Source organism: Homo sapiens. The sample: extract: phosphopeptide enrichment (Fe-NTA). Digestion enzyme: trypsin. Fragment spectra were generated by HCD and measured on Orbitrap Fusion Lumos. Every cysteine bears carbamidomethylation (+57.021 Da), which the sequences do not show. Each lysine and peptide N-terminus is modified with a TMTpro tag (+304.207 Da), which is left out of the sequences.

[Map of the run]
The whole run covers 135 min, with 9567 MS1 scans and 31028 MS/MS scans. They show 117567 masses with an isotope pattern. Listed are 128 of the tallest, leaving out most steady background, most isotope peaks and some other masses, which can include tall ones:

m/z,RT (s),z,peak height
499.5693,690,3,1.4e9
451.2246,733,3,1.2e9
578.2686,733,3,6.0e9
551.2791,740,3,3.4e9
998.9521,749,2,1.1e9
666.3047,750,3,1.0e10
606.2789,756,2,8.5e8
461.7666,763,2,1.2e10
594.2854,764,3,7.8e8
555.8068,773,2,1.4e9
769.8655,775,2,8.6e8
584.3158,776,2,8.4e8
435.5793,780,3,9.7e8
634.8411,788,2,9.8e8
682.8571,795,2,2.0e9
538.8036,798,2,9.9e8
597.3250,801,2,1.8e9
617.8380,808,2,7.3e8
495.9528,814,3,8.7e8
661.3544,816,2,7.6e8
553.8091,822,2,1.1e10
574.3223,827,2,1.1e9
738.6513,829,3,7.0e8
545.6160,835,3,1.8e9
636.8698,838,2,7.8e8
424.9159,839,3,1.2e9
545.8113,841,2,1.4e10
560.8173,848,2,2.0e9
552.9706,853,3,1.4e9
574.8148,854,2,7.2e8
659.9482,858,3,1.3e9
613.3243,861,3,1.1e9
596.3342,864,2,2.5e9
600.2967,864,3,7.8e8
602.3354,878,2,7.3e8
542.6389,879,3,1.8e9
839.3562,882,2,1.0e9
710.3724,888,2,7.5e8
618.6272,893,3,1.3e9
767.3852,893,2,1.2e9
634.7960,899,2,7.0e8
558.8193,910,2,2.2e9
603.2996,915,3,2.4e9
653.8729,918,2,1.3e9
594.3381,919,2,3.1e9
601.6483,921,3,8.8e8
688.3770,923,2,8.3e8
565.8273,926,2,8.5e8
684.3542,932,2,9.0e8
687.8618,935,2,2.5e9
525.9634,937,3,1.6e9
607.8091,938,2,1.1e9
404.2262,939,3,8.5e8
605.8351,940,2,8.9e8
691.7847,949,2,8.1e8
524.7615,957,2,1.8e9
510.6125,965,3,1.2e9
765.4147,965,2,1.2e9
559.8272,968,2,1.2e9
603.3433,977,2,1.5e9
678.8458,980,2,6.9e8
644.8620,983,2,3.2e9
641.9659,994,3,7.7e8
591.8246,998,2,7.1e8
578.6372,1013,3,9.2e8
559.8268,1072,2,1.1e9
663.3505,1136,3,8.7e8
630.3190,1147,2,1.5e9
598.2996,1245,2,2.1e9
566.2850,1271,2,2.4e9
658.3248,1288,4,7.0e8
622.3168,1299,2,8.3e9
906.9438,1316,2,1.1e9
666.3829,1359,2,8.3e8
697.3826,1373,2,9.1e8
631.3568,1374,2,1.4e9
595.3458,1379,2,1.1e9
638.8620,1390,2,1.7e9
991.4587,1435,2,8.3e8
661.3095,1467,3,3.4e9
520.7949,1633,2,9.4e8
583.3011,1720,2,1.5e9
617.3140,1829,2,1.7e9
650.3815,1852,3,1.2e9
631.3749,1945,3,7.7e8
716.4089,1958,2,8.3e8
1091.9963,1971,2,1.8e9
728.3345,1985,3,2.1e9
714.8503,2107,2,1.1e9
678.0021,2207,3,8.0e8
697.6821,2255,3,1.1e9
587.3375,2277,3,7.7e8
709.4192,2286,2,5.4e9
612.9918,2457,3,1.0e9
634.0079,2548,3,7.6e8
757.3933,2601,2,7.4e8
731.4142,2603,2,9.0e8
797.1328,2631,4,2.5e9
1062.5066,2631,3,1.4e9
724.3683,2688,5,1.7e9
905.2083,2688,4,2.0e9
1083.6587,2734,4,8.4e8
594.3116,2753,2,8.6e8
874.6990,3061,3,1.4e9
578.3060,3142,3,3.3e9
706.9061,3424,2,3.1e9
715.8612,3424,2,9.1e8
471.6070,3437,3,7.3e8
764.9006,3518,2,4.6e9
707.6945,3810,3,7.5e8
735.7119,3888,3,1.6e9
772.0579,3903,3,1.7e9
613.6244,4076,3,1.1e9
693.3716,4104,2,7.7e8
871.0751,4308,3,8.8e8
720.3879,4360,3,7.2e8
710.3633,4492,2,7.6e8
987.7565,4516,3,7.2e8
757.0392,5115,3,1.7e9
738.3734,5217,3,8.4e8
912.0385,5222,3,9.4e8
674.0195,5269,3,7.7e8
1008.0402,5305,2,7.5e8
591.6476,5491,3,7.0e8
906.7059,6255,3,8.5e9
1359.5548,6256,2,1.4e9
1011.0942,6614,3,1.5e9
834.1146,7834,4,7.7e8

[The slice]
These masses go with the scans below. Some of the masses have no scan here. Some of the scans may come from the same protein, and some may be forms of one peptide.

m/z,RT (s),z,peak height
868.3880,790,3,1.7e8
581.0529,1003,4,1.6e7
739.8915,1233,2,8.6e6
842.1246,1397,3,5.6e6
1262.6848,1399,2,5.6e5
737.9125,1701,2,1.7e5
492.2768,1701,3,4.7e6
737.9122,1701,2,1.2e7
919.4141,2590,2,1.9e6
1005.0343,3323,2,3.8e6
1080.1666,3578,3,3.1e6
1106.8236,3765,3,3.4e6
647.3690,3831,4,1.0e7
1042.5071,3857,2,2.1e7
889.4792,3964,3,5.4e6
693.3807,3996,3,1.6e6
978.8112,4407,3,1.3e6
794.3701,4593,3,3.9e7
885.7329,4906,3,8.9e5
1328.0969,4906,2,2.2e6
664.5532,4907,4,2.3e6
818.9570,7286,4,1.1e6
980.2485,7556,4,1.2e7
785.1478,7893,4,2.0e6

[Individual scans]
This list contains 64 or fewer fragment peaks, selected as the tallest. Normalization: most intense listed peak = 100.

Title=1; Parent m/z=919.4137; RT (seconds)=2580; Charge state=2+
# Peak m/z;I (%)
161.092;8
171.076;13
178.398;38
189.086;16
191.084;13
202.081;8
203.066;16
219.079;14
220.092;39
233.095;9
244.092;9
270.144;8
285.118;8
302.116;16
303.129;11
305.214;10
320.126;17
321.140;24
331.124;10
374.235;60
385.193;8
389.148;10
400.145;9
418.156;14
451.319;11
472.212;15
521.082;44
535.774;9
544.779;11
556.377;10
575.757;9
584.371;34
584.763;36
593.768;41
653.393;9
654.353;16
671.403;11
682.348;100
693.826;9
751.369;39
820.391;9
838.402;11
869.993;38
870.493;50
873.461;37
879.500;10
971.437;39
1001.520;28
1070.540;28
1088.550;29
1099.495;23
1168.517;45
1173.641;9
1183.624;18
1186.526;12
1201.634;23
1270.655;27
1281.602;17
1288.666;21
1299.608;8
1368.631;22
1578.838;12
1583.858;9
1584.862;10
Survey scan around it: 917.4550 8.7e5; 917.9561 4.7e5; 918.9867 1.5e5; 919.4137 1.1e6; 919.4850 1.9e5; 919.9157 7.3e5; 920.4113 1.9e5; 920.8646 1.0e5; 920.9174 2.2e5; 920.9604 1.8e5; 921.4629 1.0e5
Peak labels: 220.09 [y2], 321.14 [y3], 472.21 [b1], 682.35 [b3], 971.44 [b6], 1099.50 [b7], 1186.53 [b8], 1299.61 [b9], 202.08 [y2-H2O], 203.07 [y2-NH3], 303.13 [y3-H2O], 584.37 [b3-H3PO4], 671.40 [b4-H3PO4], 751.37 [b4-H2O], 838.40 [b5-H2O], 873.46 [b6-H3PO4], 1001.52 [b7-H3PO4], 1088.55 [b8-H3PO4], 1168.52 [b8-H2O], 1201.63 [b9-H3PO4], 1281.60 [b9-H2O], 1288.67 [b10-H3PO4], 1368.63 [b10-H2O], 654.35 [a3], 161.09 [internal TS-CO], 171.08 [internal TS-H2O], 189.09 [internal TS], 191.08 [internal SM-CO], 219.08 [internal SM], 233.10 [internal MT], 244.09 [internal DQ], 302.12 [internal SMT-H2O], 320.13 [internal SMT], 331.12 [internal SDQ], 418.16 [internal SSDQ], 305.21 [intact tag]
Candidates:
* S[Phospho]PISSDQSLSMTSN, 0.99
From: Mediator of RNA polymerase II transcription subunit 1 (MED1, Q15648)

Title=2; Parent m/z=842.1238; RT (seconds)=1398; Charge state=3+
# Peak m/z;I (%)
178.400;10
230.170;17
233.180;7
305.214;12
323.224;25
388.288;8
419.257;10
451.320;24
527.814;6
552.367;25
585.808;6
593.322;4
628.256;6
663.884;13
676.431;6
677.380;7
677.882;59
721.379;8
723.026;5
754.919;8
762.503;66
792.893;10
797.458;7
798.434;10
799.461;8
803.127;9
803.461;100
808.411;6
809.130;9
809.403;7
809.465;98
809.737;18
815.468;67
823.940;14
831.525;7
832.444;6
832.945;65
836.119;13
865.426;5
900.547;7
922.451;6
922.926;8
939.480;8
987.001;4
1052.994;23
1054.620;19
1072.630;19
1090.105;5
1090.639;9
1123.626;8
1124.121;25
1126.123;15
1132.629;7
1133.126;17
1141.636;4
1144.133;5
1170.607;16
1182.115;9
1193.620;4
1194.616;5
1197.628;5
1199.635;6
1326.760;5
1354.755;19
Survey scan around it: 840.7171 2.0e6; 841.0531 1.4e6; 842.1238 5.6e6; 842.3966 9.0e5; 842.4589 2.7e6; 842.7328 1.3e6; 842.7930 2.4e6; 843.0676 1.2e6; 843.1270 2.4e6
Peak labels: 451.32 [y1], 552.37 [y2], 762.50 [y4], 1170.61 [y8], 585.81 [y8^2], 419.26 [b1], 593.32 [b3], 721.38 [b4], 808.41 [b5], 865.43 [b6], 922.45 [b7], 1354.76 [b8], 677.88 [b8^2], 754.92 [b10^2], 798.43 [b11^2], 987.00 [b14^2], 831.53 [y5-H3PO4], 1072.63 [y8-H3PO4], 832.95 [b12-H3PO4^2], 1326.76 [a8], 809.47 [prec-H3PO4^3], 836.12 [prec-H2O^3], 305.21 [intact tag]
Candidates:
* NSSQSGGKPGSS[Phospho]PITK, 0.98
From: Mediator of RNA polymerase II transcription subunit 1 (MED1, Q15648)

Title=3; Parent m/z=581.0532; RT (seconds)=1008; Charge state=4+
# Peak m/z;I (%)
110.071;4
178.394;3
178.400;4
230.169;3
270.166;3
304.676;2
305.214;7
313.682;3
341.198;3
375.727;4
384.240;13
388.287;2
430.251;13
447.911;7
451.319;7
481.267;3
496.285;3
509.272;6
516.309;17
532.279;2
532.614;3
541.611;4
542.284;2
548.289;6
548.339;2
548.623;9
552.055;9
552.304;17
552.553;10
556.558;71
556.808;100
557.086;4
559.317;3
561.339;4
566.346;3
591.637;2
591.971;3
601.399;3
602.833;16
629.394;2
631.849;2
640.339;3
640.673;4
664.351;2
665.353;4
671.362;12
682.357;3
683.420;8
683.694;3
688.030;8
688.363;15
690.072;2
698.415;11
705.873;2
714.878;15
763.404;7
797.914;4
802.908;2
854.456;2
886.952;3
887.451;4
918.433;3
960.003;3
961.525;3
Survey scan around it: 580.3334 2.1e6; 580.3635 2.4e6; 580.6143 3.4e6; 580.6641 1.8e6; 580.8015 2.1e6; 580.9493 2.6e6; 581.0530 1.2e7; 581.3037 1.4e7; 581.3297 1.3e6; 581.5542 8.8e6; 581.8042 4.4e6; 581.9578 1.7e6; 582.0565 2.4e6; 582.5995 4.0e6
Peak labels: 451.32 [y1], 566.35 [y2], 961.53 [y7], 481.27 [y7^2], 559.32 [y8^2], 602.83 [y9^2], 671.36 [y10^2], 447.91 [y10^3], 714.88 [y11^2], 763.40 [y12^2], 509.27 [y12^3], 516.31 [b2], 629.39 [b3], 548.34 [y2-H2O], 705.87 [y11-H2O^2], 797.91 [y13-H3PO4^2], 854.46 [y14-H3PO4^2], 698.42 [b4-H3PO4], 631.85 [b9-H3PO4^2], 886.95 [b15-H3PO4^2], 601.40 [a3], 556.56 [prec-H3PO4^4], 110.07 [Imm-H], 305.21 [intact tag], 556.81 [prec-H3PO4^4 isotope], 887.45 [b15-H3PO4^2 isotope]
Candidates:
* PNIS[Phospho]PSHSRPPGGSDK, 0.98
From: Mediator of RNA polymerase II transcription subunit 1 (MED1, Q15648)

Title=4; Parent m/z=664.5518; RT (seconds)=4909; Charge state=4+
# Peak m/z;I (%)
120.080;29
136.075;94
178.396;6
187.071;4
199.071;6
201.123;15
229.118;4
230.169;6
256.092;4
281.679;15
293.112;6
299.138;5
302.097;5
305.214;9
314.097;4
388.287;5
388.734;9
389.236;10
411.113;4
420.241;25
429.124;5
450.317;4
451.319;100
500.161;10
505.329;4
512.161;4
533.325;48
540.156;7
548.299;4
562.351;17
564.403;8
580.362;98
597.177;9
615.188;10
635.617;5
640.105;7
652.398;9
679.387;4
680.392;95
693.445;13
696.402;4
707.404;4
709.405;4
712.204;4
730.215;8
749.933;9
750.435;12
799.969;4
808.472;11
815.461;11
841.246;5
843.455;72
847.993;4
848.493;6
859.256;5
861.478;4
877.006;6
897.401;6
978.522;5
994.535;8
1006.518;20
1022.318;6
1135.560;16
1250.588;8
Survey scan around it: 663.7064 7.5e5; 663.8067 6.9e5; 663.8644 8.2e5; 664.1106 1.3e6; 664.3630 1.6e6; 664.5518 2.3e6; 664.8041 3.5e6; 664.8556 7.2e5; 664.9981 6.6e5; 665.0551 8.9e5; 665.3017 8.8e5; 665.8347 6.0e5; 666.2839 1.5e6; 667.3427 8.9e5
Peak labels: 451.32 [y1], 580.36 [y2], 693.45 [y3], 808.47 [y4], 994.54 [y6], 420.24 [b1], 533.33 [b2], 680.39 [b3], 843.46 [b4], 1006.52 [b5], 1135.56 [b6], 1250.59 [b7], 562.35 [y2-H2O], 281.68 [y2-H2O^2], 505.33 [a2], 652.40 [a3], 815.46 [a4], 978.52 [a5], 187.07 [internal EG], 201.12 [internal DI-CO], 229.12 [internal DI], 293.11 [internal YE], 302.10 [internal GED], 120.08 [Imm-F], 136.08 [Imm-Y], 305.21 [intact tag]
Candidates:
* DIFYYEDDS[Phospho]EGEDIEK, 0.99
From: Transcription termination factor 1 (TTF1, Q15361)

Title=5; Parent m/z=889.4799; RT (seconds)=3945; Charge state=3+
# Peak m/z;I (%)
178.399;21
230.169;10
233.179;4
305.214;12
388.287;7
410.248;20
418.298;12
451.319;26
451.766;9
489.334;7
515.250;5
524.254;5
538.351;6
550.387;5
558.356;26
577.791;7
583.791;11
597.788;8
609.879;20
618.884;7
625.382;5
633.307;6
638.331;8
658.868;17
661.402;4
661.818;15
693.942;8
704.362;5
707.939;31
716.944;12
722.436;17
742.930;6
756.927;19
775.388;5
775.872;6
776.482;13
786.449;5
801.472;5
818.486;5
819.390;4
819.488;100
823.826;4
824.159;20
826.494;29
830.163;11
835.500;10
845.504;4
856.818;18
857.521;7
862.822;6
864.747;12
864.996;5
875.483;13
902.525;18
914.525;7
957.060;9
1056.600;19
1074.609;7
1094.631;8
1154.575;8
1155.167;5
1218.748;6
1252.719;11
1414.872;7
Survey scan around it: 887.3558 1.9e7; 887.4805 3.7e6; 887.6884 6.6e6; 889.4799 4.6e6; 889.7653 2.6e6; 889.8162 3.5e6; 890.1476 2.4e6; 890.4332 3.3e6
Peak labels: 451.32 [y1], 538.35 [y2], 625.38 [y3], 722.44 [y4], 819.49 [y5], 410.25 [y5^2], 1154.58 [y8], 577.79 [y8^2], 418.30 [b1], 489.33 [b2], 658.87 [b6^2], 756.93 [b8^2], 801.47 [y5-H2O], 902.53 [y6-H3PO4], 451.77 [y6-H3PO4^2], 1056.60 [y8-H3PO4], 1252.72 [y10-H3PO4], 957.06 [y13-H3PO4^2], 558.36 [b3-H3PO4], 786.45 [b5-H3PO4], 1218.75 [b6-H3PO4], 609.88 [b6-H3PO4^2], 1414.87 [b8-H3PO4], 707.94 [b8-H3PO4^2], 875.48 [b11-H3PO4^2], 856.82 [prec-H3PO4^3], 661.40 [internal PMK], 857.52 [internal PMKPV], 305.21 [intact tag]
Candidates:
* LAS[Phospho]PMKPVPGT[Phospho]PPSSK, 0.99
From: Mediator of RNA polymerase II transcription subunit 1 (MED1, Q15648)

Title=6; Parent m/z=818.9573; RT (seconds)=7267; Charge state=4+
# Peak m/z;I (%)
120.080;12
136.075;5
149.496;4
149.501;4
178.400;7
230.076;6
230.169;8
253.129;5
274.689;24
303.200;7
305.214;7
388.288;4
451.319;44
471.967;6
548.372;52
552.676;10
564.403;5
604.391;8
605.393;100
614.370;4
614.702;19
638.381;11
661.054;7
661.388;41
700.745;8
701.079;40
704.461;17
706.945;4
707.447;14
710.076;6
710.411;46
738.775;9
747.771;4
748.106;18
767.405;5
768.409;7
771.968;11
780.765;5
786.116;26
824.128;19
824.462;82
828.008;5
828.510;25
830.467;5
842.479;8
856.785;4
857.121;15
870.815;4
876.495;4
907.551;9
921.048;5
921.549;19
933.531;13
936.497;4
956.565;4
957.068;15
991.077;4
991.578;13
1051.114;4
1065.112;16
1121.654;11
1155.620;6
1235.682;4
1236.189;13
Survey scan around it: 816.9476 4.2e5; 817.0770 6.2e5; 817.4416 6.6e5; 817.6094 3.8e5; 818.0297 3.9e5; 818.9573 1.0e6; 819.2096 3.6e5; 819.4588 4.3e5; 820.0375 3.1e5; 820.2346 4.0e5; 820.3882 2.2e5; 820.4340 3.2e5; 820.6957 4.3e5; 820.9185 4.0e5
Peak labels: 451.32 [y1], 548.37 [y2], 274.69 [y2^2], 605.39 [y3], 303.20 [y3^2], 704.46 [y4], 933.53 [y6], 707.45 [b4^2], 471.97 [b4^3], 771.97 [b5^2], 828.51 [b6^2], 552.68 [b6^3], 921.55 [b7^2], 614.70 [b7^3], 957.07 [b8^2], 638.38 [b8^3], 780.77 [b11^3], 857.12 [b13^3], 991.58 [b9-H3PO4^2], 1065.11 [b10-H3PO4^2], 1121.65 [b11-H3PO4^2], 1236.19 [b13-H3PO4^2], 230.08 [internal ND], 120.08 [Imm-F], 305.21 [intact tag]
Candidates:
* KKEDELWAS[Phospho]FLNDVGPK, 0.99
From: Craniofacial development protein 1 (CFDP1, Q9UEE9)

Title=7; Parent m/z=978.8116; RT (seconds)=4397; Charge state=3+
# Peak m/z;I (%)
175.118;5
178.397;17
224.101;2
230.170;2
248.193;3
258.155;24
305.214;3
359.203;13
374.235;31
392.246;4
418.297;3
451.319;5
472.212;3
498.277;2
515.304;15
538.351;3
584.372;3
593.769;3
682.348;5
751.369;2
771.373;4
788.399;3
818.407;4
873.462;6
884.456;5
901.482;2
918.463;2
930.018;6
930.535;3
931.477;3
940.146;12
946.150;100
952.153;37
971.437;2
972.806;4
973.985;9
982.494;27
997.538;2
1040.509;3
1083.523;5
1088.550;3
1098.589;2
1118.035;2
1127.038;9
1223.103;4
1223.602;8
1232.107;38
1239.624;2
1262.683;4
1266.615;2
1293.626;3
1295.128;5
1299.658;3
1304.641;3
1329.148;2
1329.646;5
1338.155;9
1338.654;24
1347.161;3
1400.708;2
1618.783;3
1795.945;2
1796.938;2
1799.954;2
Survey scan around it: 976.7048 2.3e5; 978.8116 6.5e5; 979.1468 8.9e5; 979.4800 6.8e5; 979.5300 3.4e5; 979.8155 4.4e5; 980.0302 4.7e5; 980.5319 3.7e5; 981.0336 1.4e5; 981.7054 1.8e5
Relative to scan 1, this peptide measures about 1096.60 Da heavier. The peaks in common include that scan's b1, b3 and b6.
Peak labels: 175.12 [y1], 359.20 [y3], 515.30 [y4], 258.16 [y4^2], 788.40 [y7], 901.48 [y8], 818.41 [y15^2], 918.46 [y17^2], 982.49 [y18^2], 1083.52 [y20^2], 1127.04 [y21^2], 1232.11 [y23^2], 472.21 [b1], 682.35 [b3], 971.44 [b6], 498.28 [y4-NH3], 771.37 [y7-NH3], 884.46 [y8-NH3], 997.54 [y9-NH3], 1098.59 [y10-NH3], 1299.66 [y12-NH3], 1400.71 [y13-NH3], 1618.78 [y15-NH3], 973.99 [y18-NH3^2], 1118.04 [y21-H2O^2], 1223.10 [y23-H2O^2], 1223.60 [y23-NH3^2], 584.37 [b3-H3PO4], 751.37 [b4-H2O], 873.46 [b6-H3PO4], 1088.55 [b8-H3PO4], 1239.62 [b21-H3PO4^2], 946.15 [prec-H3PO4^3], 972.81 [prec-H2O^3], 305.21 [intact tag]
Candidates:
* S[Phospho]PISSDQSLSMTSNTILSADRPSR, 0.99
From: Mediator of RNA polymerase II transcription subunit 1 (MED1, Q15648)

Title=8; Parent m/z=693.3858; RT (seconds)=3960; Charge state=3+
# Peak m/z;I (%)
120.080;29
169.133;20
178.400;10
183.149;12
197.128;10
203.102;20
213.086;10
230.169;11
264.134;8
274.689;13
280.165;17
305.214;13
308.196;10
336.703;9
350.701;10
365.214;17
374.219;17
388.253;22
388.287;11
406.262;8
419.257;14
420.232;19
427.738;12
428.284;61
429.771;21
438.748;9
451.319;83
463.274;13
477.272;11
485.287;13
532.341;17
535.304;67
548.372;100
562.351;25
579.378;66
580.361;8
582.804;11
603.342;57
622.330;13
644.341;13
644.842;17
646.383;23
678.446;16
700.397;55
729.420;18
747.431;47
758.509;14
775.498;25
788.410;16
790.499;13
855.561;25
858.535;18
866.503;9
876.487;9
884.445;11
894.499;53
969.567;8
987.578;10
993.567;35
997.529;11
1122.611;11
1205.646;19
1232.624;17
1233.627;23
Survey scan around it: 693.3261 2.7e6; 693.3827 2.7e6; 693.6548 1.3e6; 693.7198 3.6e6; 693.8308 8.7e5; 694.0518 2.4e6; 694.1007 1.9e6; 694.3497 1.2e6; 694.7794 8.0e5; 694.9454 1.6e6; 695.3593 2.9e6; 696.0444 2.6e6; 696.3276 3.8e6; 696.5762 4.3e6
Peak labels: 451.32 [y1], 548.37 [y2], 274.69 [y2^2], 758.51 [y4], 855.56 [y5], 428.28 [y5^2], 603.34 [b3-H3PO4], 700.40 [b4-H3PO4], 308.20 [internal PPI], 305.21 [intact tag]
Candidates:
* SQT[Phospho]PPGVATPPIPK, 0.85
* S[Phospho]QTPPGVATPPIPK, 0.05
Too few site-determining ions to place the modification firmly.
From: Mediator of RNA polymerase II transcription subunit 1 (MED1, Q15648)

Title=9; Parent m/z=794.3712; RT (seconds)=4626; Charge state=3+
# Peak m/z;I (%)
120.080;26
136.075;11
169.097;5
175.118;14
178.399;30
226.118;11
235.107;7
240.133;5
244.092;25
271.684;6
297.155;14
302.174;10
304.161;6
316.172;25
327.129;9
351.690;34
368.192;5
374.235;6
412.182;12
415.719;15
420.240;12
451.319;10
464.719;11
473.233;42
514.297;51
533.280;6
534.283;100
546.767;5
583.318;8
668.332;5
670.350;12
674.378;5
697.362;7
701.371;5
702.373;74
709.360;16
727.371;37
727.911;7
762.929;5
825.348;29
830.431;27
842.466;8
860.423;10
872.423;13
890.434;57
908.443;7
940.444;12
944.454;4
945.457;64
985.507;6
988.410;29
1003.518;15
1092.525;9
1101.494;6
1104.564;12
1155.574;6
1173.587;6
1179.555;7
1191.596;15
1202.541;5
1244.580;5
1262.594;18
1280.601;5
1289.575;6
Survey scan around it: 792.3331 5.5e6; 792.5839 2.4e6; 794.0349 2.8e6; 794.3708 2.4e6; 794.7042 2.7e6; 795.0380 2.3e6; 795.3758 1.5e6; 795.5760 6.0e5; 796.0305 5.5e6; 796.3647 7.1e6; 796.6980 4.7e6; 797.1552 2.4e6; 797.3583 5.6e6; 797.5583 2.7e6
Peak labels: 175.12 [y1], 304.16 [y2], 514.30 [y4], 825.35 [y7], 988.41 [y8], 1101.49 [y9], 1202.54 [y10], 1289.58 [y11], 420.24 [b1], 534.28 [b2], 702.37 [b4], 830.43 [b5], 945.46 [b6], 1092.53 [b7], 1179.56 [b8], 1280.60 [b9], 583.32 [y5-H3PO4], 670.35 [y6-H3PO4], 727.37 [y7-H3PO4], 890.43 [y8-H3PO4], 1003.52 [y9-H3PO4], 1104.56 [y10-H3PO4], 1191.60 [y11-H3PO4], 1262.59 [b9-H2O], 674.38 [a4], 169.10 [internal PA], 235.11 [internal FS], 244.09 [internal QD], 297.16 [internal PAQ], 412.18 [internal PAQD], 120.08 [Imm-F], 136.08 [Imm-Y]
Candidates:
* DNPAQDFSTLYGSS[Phospho]PLER, 0.95
From: Mediator of RNA polymerase II transcription subunit 1 (MED1, Q15648)

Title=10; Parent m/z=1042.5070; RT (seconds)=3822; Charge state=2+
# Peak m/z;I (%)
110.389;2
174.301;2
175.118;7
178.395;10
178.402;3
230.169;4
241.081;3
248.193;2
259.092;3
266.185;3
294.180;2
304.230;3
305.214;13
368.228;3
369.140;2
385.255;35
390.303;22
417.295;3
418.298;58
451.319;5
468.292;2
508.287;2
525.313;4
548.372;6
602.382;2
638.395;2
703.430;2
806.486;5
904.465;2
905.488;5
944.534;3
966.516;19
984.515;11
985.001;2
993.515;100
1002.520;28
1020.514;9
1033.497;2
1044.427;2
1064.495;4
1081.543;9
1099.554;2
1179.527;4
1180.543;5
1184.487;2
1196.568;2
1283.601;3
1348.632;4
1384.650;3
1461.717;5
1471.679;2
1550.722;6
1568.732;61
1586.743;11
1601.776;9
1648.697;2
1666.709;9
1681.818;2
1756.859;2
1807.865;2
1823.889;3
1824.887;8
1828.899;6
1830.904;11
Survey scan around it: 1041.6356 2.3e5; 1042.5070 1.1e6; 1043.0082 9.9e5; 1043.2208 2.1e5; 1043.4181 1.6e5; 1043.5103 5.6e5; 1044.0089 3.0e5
Peak labels: 175.12 [y1], 385.26 [y3], 904.47 [y8], 1064.50 [y9], 1179.53 [y10], 1666.71 [y15], 418.30 [b1], 602.38 [b3], 703.43 [b4], 905.49 [b6], 1020.51 [b7], 1180.54 [b8], 1348.63 [b10], 1461.72 [b11], 368.23 [y3-NH3], 468.29 [y4-H3PO4], 525.31 [y5-H3PO4], 638.40 [y6-H3PO4], 806.49 [y8-H3PO4], 966.52 [y9-H3PO4], 1081.54 [y10-H3PO4], 1196.57 [y11-H3PO4], 1283.60 [y12-H3PO4], 1384.65 [y13-H3PO4], 1471.68 [y14-H3PO4], 1568.73 [y15-H3PO4], 1648.70 [y15-H2O], 1601.78 [b13-H3PO4], 390.30 [a1], 993.52 [prec-H3PO4^2], 1033.50 [prec-H2O^2], 305.21 [intact tag]
Candidates:
* LPSTSDDCPAIGT[Phospho]PLR, 0.99
From: Mediator of RNA polymerase II transcription subunit 1 (MED1, Q15648)

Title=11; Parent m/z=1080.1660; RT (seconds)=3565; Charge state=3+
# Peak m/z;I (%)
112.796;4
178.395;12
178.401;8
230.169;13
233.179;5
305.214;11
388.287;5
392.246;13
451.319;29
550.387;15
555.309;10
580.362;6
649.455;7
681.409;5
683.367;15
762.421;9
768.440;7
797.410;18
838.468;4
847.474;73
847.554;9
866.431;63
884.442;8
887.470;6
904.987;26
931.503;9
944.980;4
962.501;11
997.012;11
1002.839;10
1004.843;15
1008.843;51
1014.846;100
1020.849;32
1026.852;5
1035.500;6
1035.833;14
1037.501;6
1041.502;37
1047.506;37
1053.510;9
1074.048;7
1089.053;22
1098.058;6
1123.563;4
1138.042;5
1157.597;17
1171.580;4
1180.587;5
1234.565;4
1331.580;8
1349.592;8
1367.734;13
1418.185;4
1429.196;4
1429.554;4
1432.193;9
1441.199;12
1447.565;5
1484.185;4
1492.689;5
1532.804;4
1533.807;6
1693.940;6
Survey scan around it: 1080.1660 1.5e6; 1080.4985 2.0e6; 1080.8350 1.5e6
Peak labels: 451.32 [y1], 580.36 [y2], 681.41 [y3], 768.44 [y4], 931.50 [y5], 1157.60 [y7], 1367.73 [y9], 762.42 [y10^2], 1693.94 [y12], 847.47 [y12^2], 904.99 [y13^2], 962.50 [y14^2], 1138.04 [y17^2], 392.25 [b1], 555.31 [b2], 683.37 [b3], 797.41 [b4], 838.47 [y12-H2O^2], 997.01 [y15-H3PO4^2], 1089.05 [y17-H3PO4^2], 866.43 [b5-H3PO4], 1447.57 [b10-H3PO4], 1047.51 [prec-H3PO4^3], 305.21 [intact tag]
Candidates:
* SYQNS[Phospho]PSS[Phospho]DDGIRPLPEYSTEK, 0.85
* SYQNS[Phospho]PS[Phospho]SDDGIRPLPEYSTEK, 0.10
Too few site-determining ions to place the modification firmly.
From: Mediator of RNA polymerase II transcription subunit 1 (MED1, Q15648)

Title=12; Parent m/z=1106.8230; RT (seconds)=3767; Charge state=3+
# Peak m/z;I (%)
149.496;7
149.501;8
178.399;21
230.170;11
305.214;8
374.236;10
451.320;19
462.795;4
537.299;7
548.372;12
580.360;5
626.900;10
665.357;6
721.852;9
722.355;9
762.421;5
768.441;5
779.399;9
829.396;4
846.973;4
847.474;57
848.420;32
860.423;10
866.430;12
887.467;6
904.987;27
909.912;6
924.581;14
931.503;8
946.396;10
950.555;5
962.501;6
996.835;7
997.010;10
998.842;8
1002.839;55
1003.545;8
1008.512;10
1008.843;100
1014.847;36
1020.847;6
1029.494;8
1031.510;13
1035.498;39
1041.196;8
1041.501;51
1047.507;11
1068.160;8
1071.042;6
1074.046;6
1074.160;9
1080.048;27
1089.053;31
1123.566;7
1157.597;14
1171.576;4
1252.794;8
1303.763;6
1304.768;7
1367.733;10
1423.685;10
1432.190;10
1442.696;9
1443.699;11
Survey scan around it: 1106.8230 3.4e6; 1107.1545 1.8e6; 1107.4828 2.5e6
Against scan 11, this peptide measures about 79.97 Da heavier. The peaks in common include scan 11's y4, y5, y7, y9, y10^2, y12^2, y13^2 and y14^2.
Peak labels: 451.32 [y1], 580.36 [y2], 768.44 [y4], 931.50 [y5], 1157.60 [y7], 1367.73 [y9], 762.42 [y10^2], 847.47 [y12^2], 904.99 [y13^2], 962.50 [y14^2], 997.01 [y15-H3PO4^2], 1089.05 [y17-H3PO4^2], 537.30 [b2-H3PO4], 665.36 [b3-H3PO4], 779.40 [b4-H3PO4], 946.40 [b5-H3PO4], 1074.16 [prec-H3PO4^3], 305.21 [intact tag]
Candidates:
* S[Phospho]YQNS[Phospho]PSS[Phospho]DDGIRPLPEYSTEK, 0.70
* S[Phospho]YQNS[Phospho]PS[Phospho]SDDGIRPLPEYSTEK, 0.15
* S[Phospho]YQNSPS[Phospho]S[Phospho]DDGIRPLPEYSTEK, 0.15
Too few site-determining ions to place the modification firmly.
From: Mediator of RNA polymerase II transcription subunit 1 (MED1, Q15648)

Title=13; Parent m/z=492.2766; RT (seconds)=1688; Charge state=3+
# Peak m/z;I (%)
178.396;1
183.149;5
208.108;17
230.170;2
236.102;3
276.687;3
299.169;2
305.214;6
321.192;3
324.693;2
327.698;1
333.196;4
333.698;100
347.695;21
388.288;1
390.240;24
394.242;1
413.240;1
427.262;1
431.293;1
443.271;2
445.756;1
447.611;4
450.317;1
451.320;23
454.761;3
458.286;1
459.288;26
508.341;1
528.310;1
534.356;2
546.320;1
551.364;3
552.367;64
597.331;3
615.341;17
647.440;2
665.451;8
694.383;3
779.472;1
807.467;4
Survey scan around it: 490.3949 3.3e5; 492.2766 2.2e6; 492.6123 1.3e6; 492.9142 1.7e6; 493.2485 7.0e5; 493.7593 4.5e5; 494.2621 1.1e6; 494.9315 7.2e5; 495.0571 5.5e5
Peak labels: 451.32 [y1], 552.37 [y2], 276.69 [y2^2], 665.45 [y3], 459.29 [b2], 546.32 [b3], 534.36 [y2-H2O], 647.44 [y3-H2O], 528.31 [b3-H2O], 615.34 [b4-H3PO4], 431.29 [a2], 305.21 [intact tag]
Candidates:
* PGSS[Phospho]PITK, 0.98
From: Mediator of RNA polymerase II transcription subunit 1 (MED1, Q15648)

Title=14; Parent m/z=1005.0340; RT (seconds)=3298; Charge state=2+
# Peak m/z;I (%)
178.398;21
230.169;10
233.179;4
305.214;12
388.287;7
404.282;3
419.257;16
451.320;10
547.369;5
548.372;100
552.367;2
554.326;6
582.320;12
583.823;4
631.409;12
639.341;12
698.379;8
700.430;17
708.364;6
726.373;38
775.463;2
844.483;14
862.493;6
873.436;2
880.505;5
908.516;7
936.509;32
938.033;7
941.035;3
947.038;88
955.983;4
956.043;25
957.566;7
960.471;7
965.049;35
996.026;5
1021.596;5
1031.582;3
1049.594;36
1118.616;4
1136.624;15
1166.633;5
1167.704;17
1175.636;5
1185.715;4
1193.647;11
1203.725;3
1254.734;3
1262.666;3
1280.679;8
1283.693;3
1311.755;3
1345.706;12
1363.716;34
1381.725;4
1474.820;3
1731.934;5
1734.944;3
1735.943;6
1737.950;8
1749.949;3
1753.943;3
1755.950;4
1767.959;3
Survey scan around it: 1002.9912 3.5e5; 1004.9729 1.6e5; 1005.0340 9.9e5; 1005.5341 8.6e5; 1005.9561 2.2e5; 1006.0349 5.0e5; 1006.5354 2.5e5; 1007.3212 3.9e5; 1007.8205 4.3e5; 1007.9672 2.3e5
Peak labels: 451.32 [y1], 548.37 [y2], 873.44 [y5], 960.47 [y6], 1283.69 [y9], 419.26 [b1], 582.32 [b2], 639.34 [b3], 726.37 [b4], 936.51 [b6], 1049.59 [b7], 1136.62 [b8], 1193.65 [b9], 1280.68 [b10], 631.41 [y3-H3PO4], 775.46 [y5-H3PO4], 862.49 [y6-H3PO4], 1185.72 [y9-H3PO4], 708.36 [b4-H2O], 1031.58 [b7-H2O], 1118.62 [b8-H2O], 1175.64 [b9-H2O], 1262.67 [b10-H2O], 1363.72 [b11-H3PO4], 554.33 [a2], 698.38 [a4], 908.52 [a6], 1021.60 [a7], 956.04 [prec-H3PO4^2], 996.03 [prec-H2O^2], 305.21 [intact tag]
Candidates:
* NYGSPLISGST[Phospho]PK, 0.99
From: Mediator of RNA polymerase II transcription subunit 1 (MED1, Q15648)

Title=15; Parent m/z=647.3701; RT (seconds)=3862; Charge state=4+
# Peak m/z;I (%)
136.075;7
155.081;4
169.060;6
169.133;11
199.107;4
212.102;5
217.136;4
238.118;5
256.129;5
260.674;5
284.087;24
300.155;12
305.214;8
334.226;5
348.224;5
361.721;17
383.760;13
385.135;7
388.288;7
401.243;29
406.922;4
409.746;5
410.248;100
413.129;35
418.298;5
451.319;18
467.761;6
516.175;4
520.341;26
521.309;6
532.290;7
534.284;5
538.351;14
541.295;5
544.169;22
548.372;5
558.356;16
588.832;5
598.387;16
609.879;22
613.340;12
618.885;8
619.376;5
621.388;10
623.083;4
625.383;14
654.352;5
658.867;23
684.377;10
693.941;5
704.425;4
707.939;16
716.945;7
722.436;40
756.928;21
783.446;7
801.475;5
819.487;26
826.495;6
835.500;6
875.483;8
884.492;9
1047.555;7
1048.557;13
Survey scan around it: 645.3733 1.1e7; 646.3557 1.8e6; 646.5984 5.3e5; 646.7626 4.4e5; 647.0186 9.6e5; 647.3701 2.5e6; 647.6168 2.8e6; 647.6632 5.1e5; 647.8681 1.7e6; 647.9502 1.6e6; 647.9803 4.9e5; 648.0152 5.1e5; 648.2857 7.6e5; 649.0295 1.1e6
Relative to scan 5, the neutral mass is about 79.97 Da lighter. The peaks in common include that scan's b6^2, b8^2, y1, y2, y3, y4, y5 and y5^2.
Peak labels: 451.32 [y1], 538.35 [y2], 625.38 [y3], 722.44 [y4], 361.72 [y4^2], 819.49 [y5], 410.25 [y5^2], 418.30 [b1], 658.87 [b6^2], 756.93 [b8^2], 884.49 [b11^2], 520.34 [y2-H2O], 260.67 [y2-H2O^2], 704.43 [y4-H2O], 801.48 [y5-H2O], 401.24 [y5-H2O^2], 558.36 [b3-H3PO4], 609.88 [b6-H3PO4^2], 707.94 [b8-H3PO4^2], 835.50 [b11-H3PO4^2], 875.48 [b11-H2O^2], 155.08 [internal PG], 199.11 [internal TP], 238.12 [internal PGT-H2O], 256.13 [internal PGT], 305.21 [intact tag]
Candidates:
* LAS[Phospho]PMKPVPGTPPSSK, 0.99
From: Mediator of RNA polymerase II transcription subunit 1 (MED1, Q15648)

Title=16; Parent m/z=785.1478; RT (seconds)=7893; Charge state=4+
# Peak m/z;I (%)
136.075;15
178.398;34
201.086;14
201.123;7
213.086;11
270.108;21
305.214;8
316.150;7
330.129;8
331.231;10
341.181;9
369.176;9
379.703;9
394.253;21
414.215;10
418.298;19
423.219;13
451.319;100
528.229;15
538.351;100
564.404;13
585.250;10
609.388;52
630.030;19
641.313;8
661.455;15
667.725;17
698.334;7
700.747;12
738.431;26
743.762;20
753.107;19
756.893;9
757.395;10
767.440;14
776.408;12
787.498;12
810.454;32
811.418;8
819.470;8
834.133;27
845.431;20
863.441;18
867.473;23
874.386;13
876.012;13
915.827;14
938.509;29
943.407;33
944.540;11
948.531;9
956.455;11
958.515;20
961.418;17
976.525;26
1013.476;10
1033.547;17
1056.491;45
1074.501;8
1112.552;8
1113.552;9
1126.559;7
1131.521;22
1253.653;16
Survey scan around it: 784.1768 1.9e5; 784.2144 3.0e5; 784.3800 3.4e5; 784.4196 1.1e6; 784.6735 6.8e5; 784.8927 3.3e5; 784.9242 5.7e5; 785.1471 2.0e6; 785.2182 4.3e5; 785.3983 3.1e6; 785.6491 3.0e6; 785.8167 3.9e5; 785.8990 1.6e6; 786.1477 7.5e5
Peak labels: 451.32 [y1], 538.35 [y2], 609.39 [y3], 738.43 [y4], 867.47 [y5], 938.51 [y6], 1253.65 [y9], 418.30 [b1], 874.39 [b5], 961.42 [b6], 1074.50 [b7], 1131.52 [b8], 776.41 [b5-H3PO4], 863.44 [b6-H3PO4], 943.41 [b6-H2O], 976.53 [b7-H3PO4], 1056.49 [b7-H2O], 1033.55 [b8-H3PO4], 201.09 [internal AE], 201.12 [internal SI], 213.09 [internal PD], 270.11 [internal GPD], 316.15 [internal DSI], 330.13 [internal AEE], 369.18 [internal GPDV], 528.23 [internal PDVTD], 641.31 [internal PDVTDI], 305.21 [intact tag]
Candidates:
* LSS[Phospho]SDSIGPDVTDILSDIAEEASK, 0.45
* LS[Phospho]SSDSIGPDVTDILSDIAEEASK, 0.35
* LSSS[Phospho]DSIGPDVTDILSDIAEEASK, 0.20
Too few site-determining ions to place the modification firmly.
From: Mediator of RNA polymerase II transcription subunit 1 (MED1, Q15648)

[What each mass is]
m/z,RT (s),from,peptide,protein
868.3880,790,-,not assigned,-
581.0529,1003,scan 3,PNIS[Phospho]PSHSRPPGGSDK,MED1
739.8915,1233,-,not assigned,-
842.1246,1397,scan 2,NSSQSGGKPGSS[Phospho]PITK,MED1
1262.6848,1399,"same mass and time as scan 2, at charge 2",NSSQSGGKPGSS[Phospho]PITK,MED1
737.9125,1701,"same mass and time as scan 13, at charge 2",PGSS[Phospho]PITK,MED1
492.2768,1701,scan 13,PGSS[Phospho]PITK,MED1
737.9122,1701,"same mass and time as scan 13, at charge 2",PGSS[Phospho]PITK,MED1
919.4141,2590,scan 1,S[Phospho]PISSDQSLSMTSN,MED1
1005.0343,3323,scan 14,NYGSPLISGST[Phospho]PK,MED1
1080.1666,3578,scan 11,SYQNS[Phospho]PSS[Phospho]DDGIRPLPEYSTEK (site uncertain),MED1
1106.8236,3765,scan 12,S[Phospho]YQNS[Phospho]PSS[Phospho]DDGIRPLPEYSTEK (site uncertain),MED1
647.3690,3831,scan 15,LAS[Phospho]PMKPVPGTPPSSK,MED1
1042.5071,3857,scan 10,LPSTSDDCPAIGT[Phospho]PLR,MED1
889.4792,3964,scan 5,LAS[Phospho]PMKPVPGT[Phospho]PPSSK,MED1
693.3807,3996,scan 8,SQT[Phospho]PPGVATPPIPK (site uncertain),MED1
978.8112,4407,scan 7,S[Phospho]PISSDQSLSMTSNTILSADRPSR,MED1
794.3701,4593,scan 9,DNPAQDFSTLYGSS[Phospho]PLER,MED1
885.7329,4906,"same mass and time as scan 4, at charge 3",DIFYYEDDS[Phospho]EGEDIEK,TTF1
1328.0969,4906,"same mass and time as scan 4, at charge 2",DIFYYEDDS[Phospho]EGEDIEK,TTF1
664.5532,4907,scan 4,DIFYYEDDS[Phospho]EGEDIEK,TTF1
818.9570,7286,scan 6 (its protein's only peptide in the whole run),KKEDELWAS[Phospho]FLNDVGPK,CFDP1 (rests on one peptide)
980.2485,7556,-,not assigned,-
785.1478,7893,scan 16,LSS[Phospho]SDSIGPDVTDILSDIAEEASK (site uncertain),MED1

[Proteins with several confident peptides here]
- Scans 1, 2, 3, 5, 7, 8, 9, 10, 11, 12, 13, 14, 15 and 16: 12 peptides of Mediator of RNA polymerase II transcription subunit 1 (MED1, Q15648). These scans cover residues 651-668, 769-808, 1049-1062, 1145-1160, 1189-1220, 1430-1442, 1475-1496 and 1536-1559 of its 1581 residues.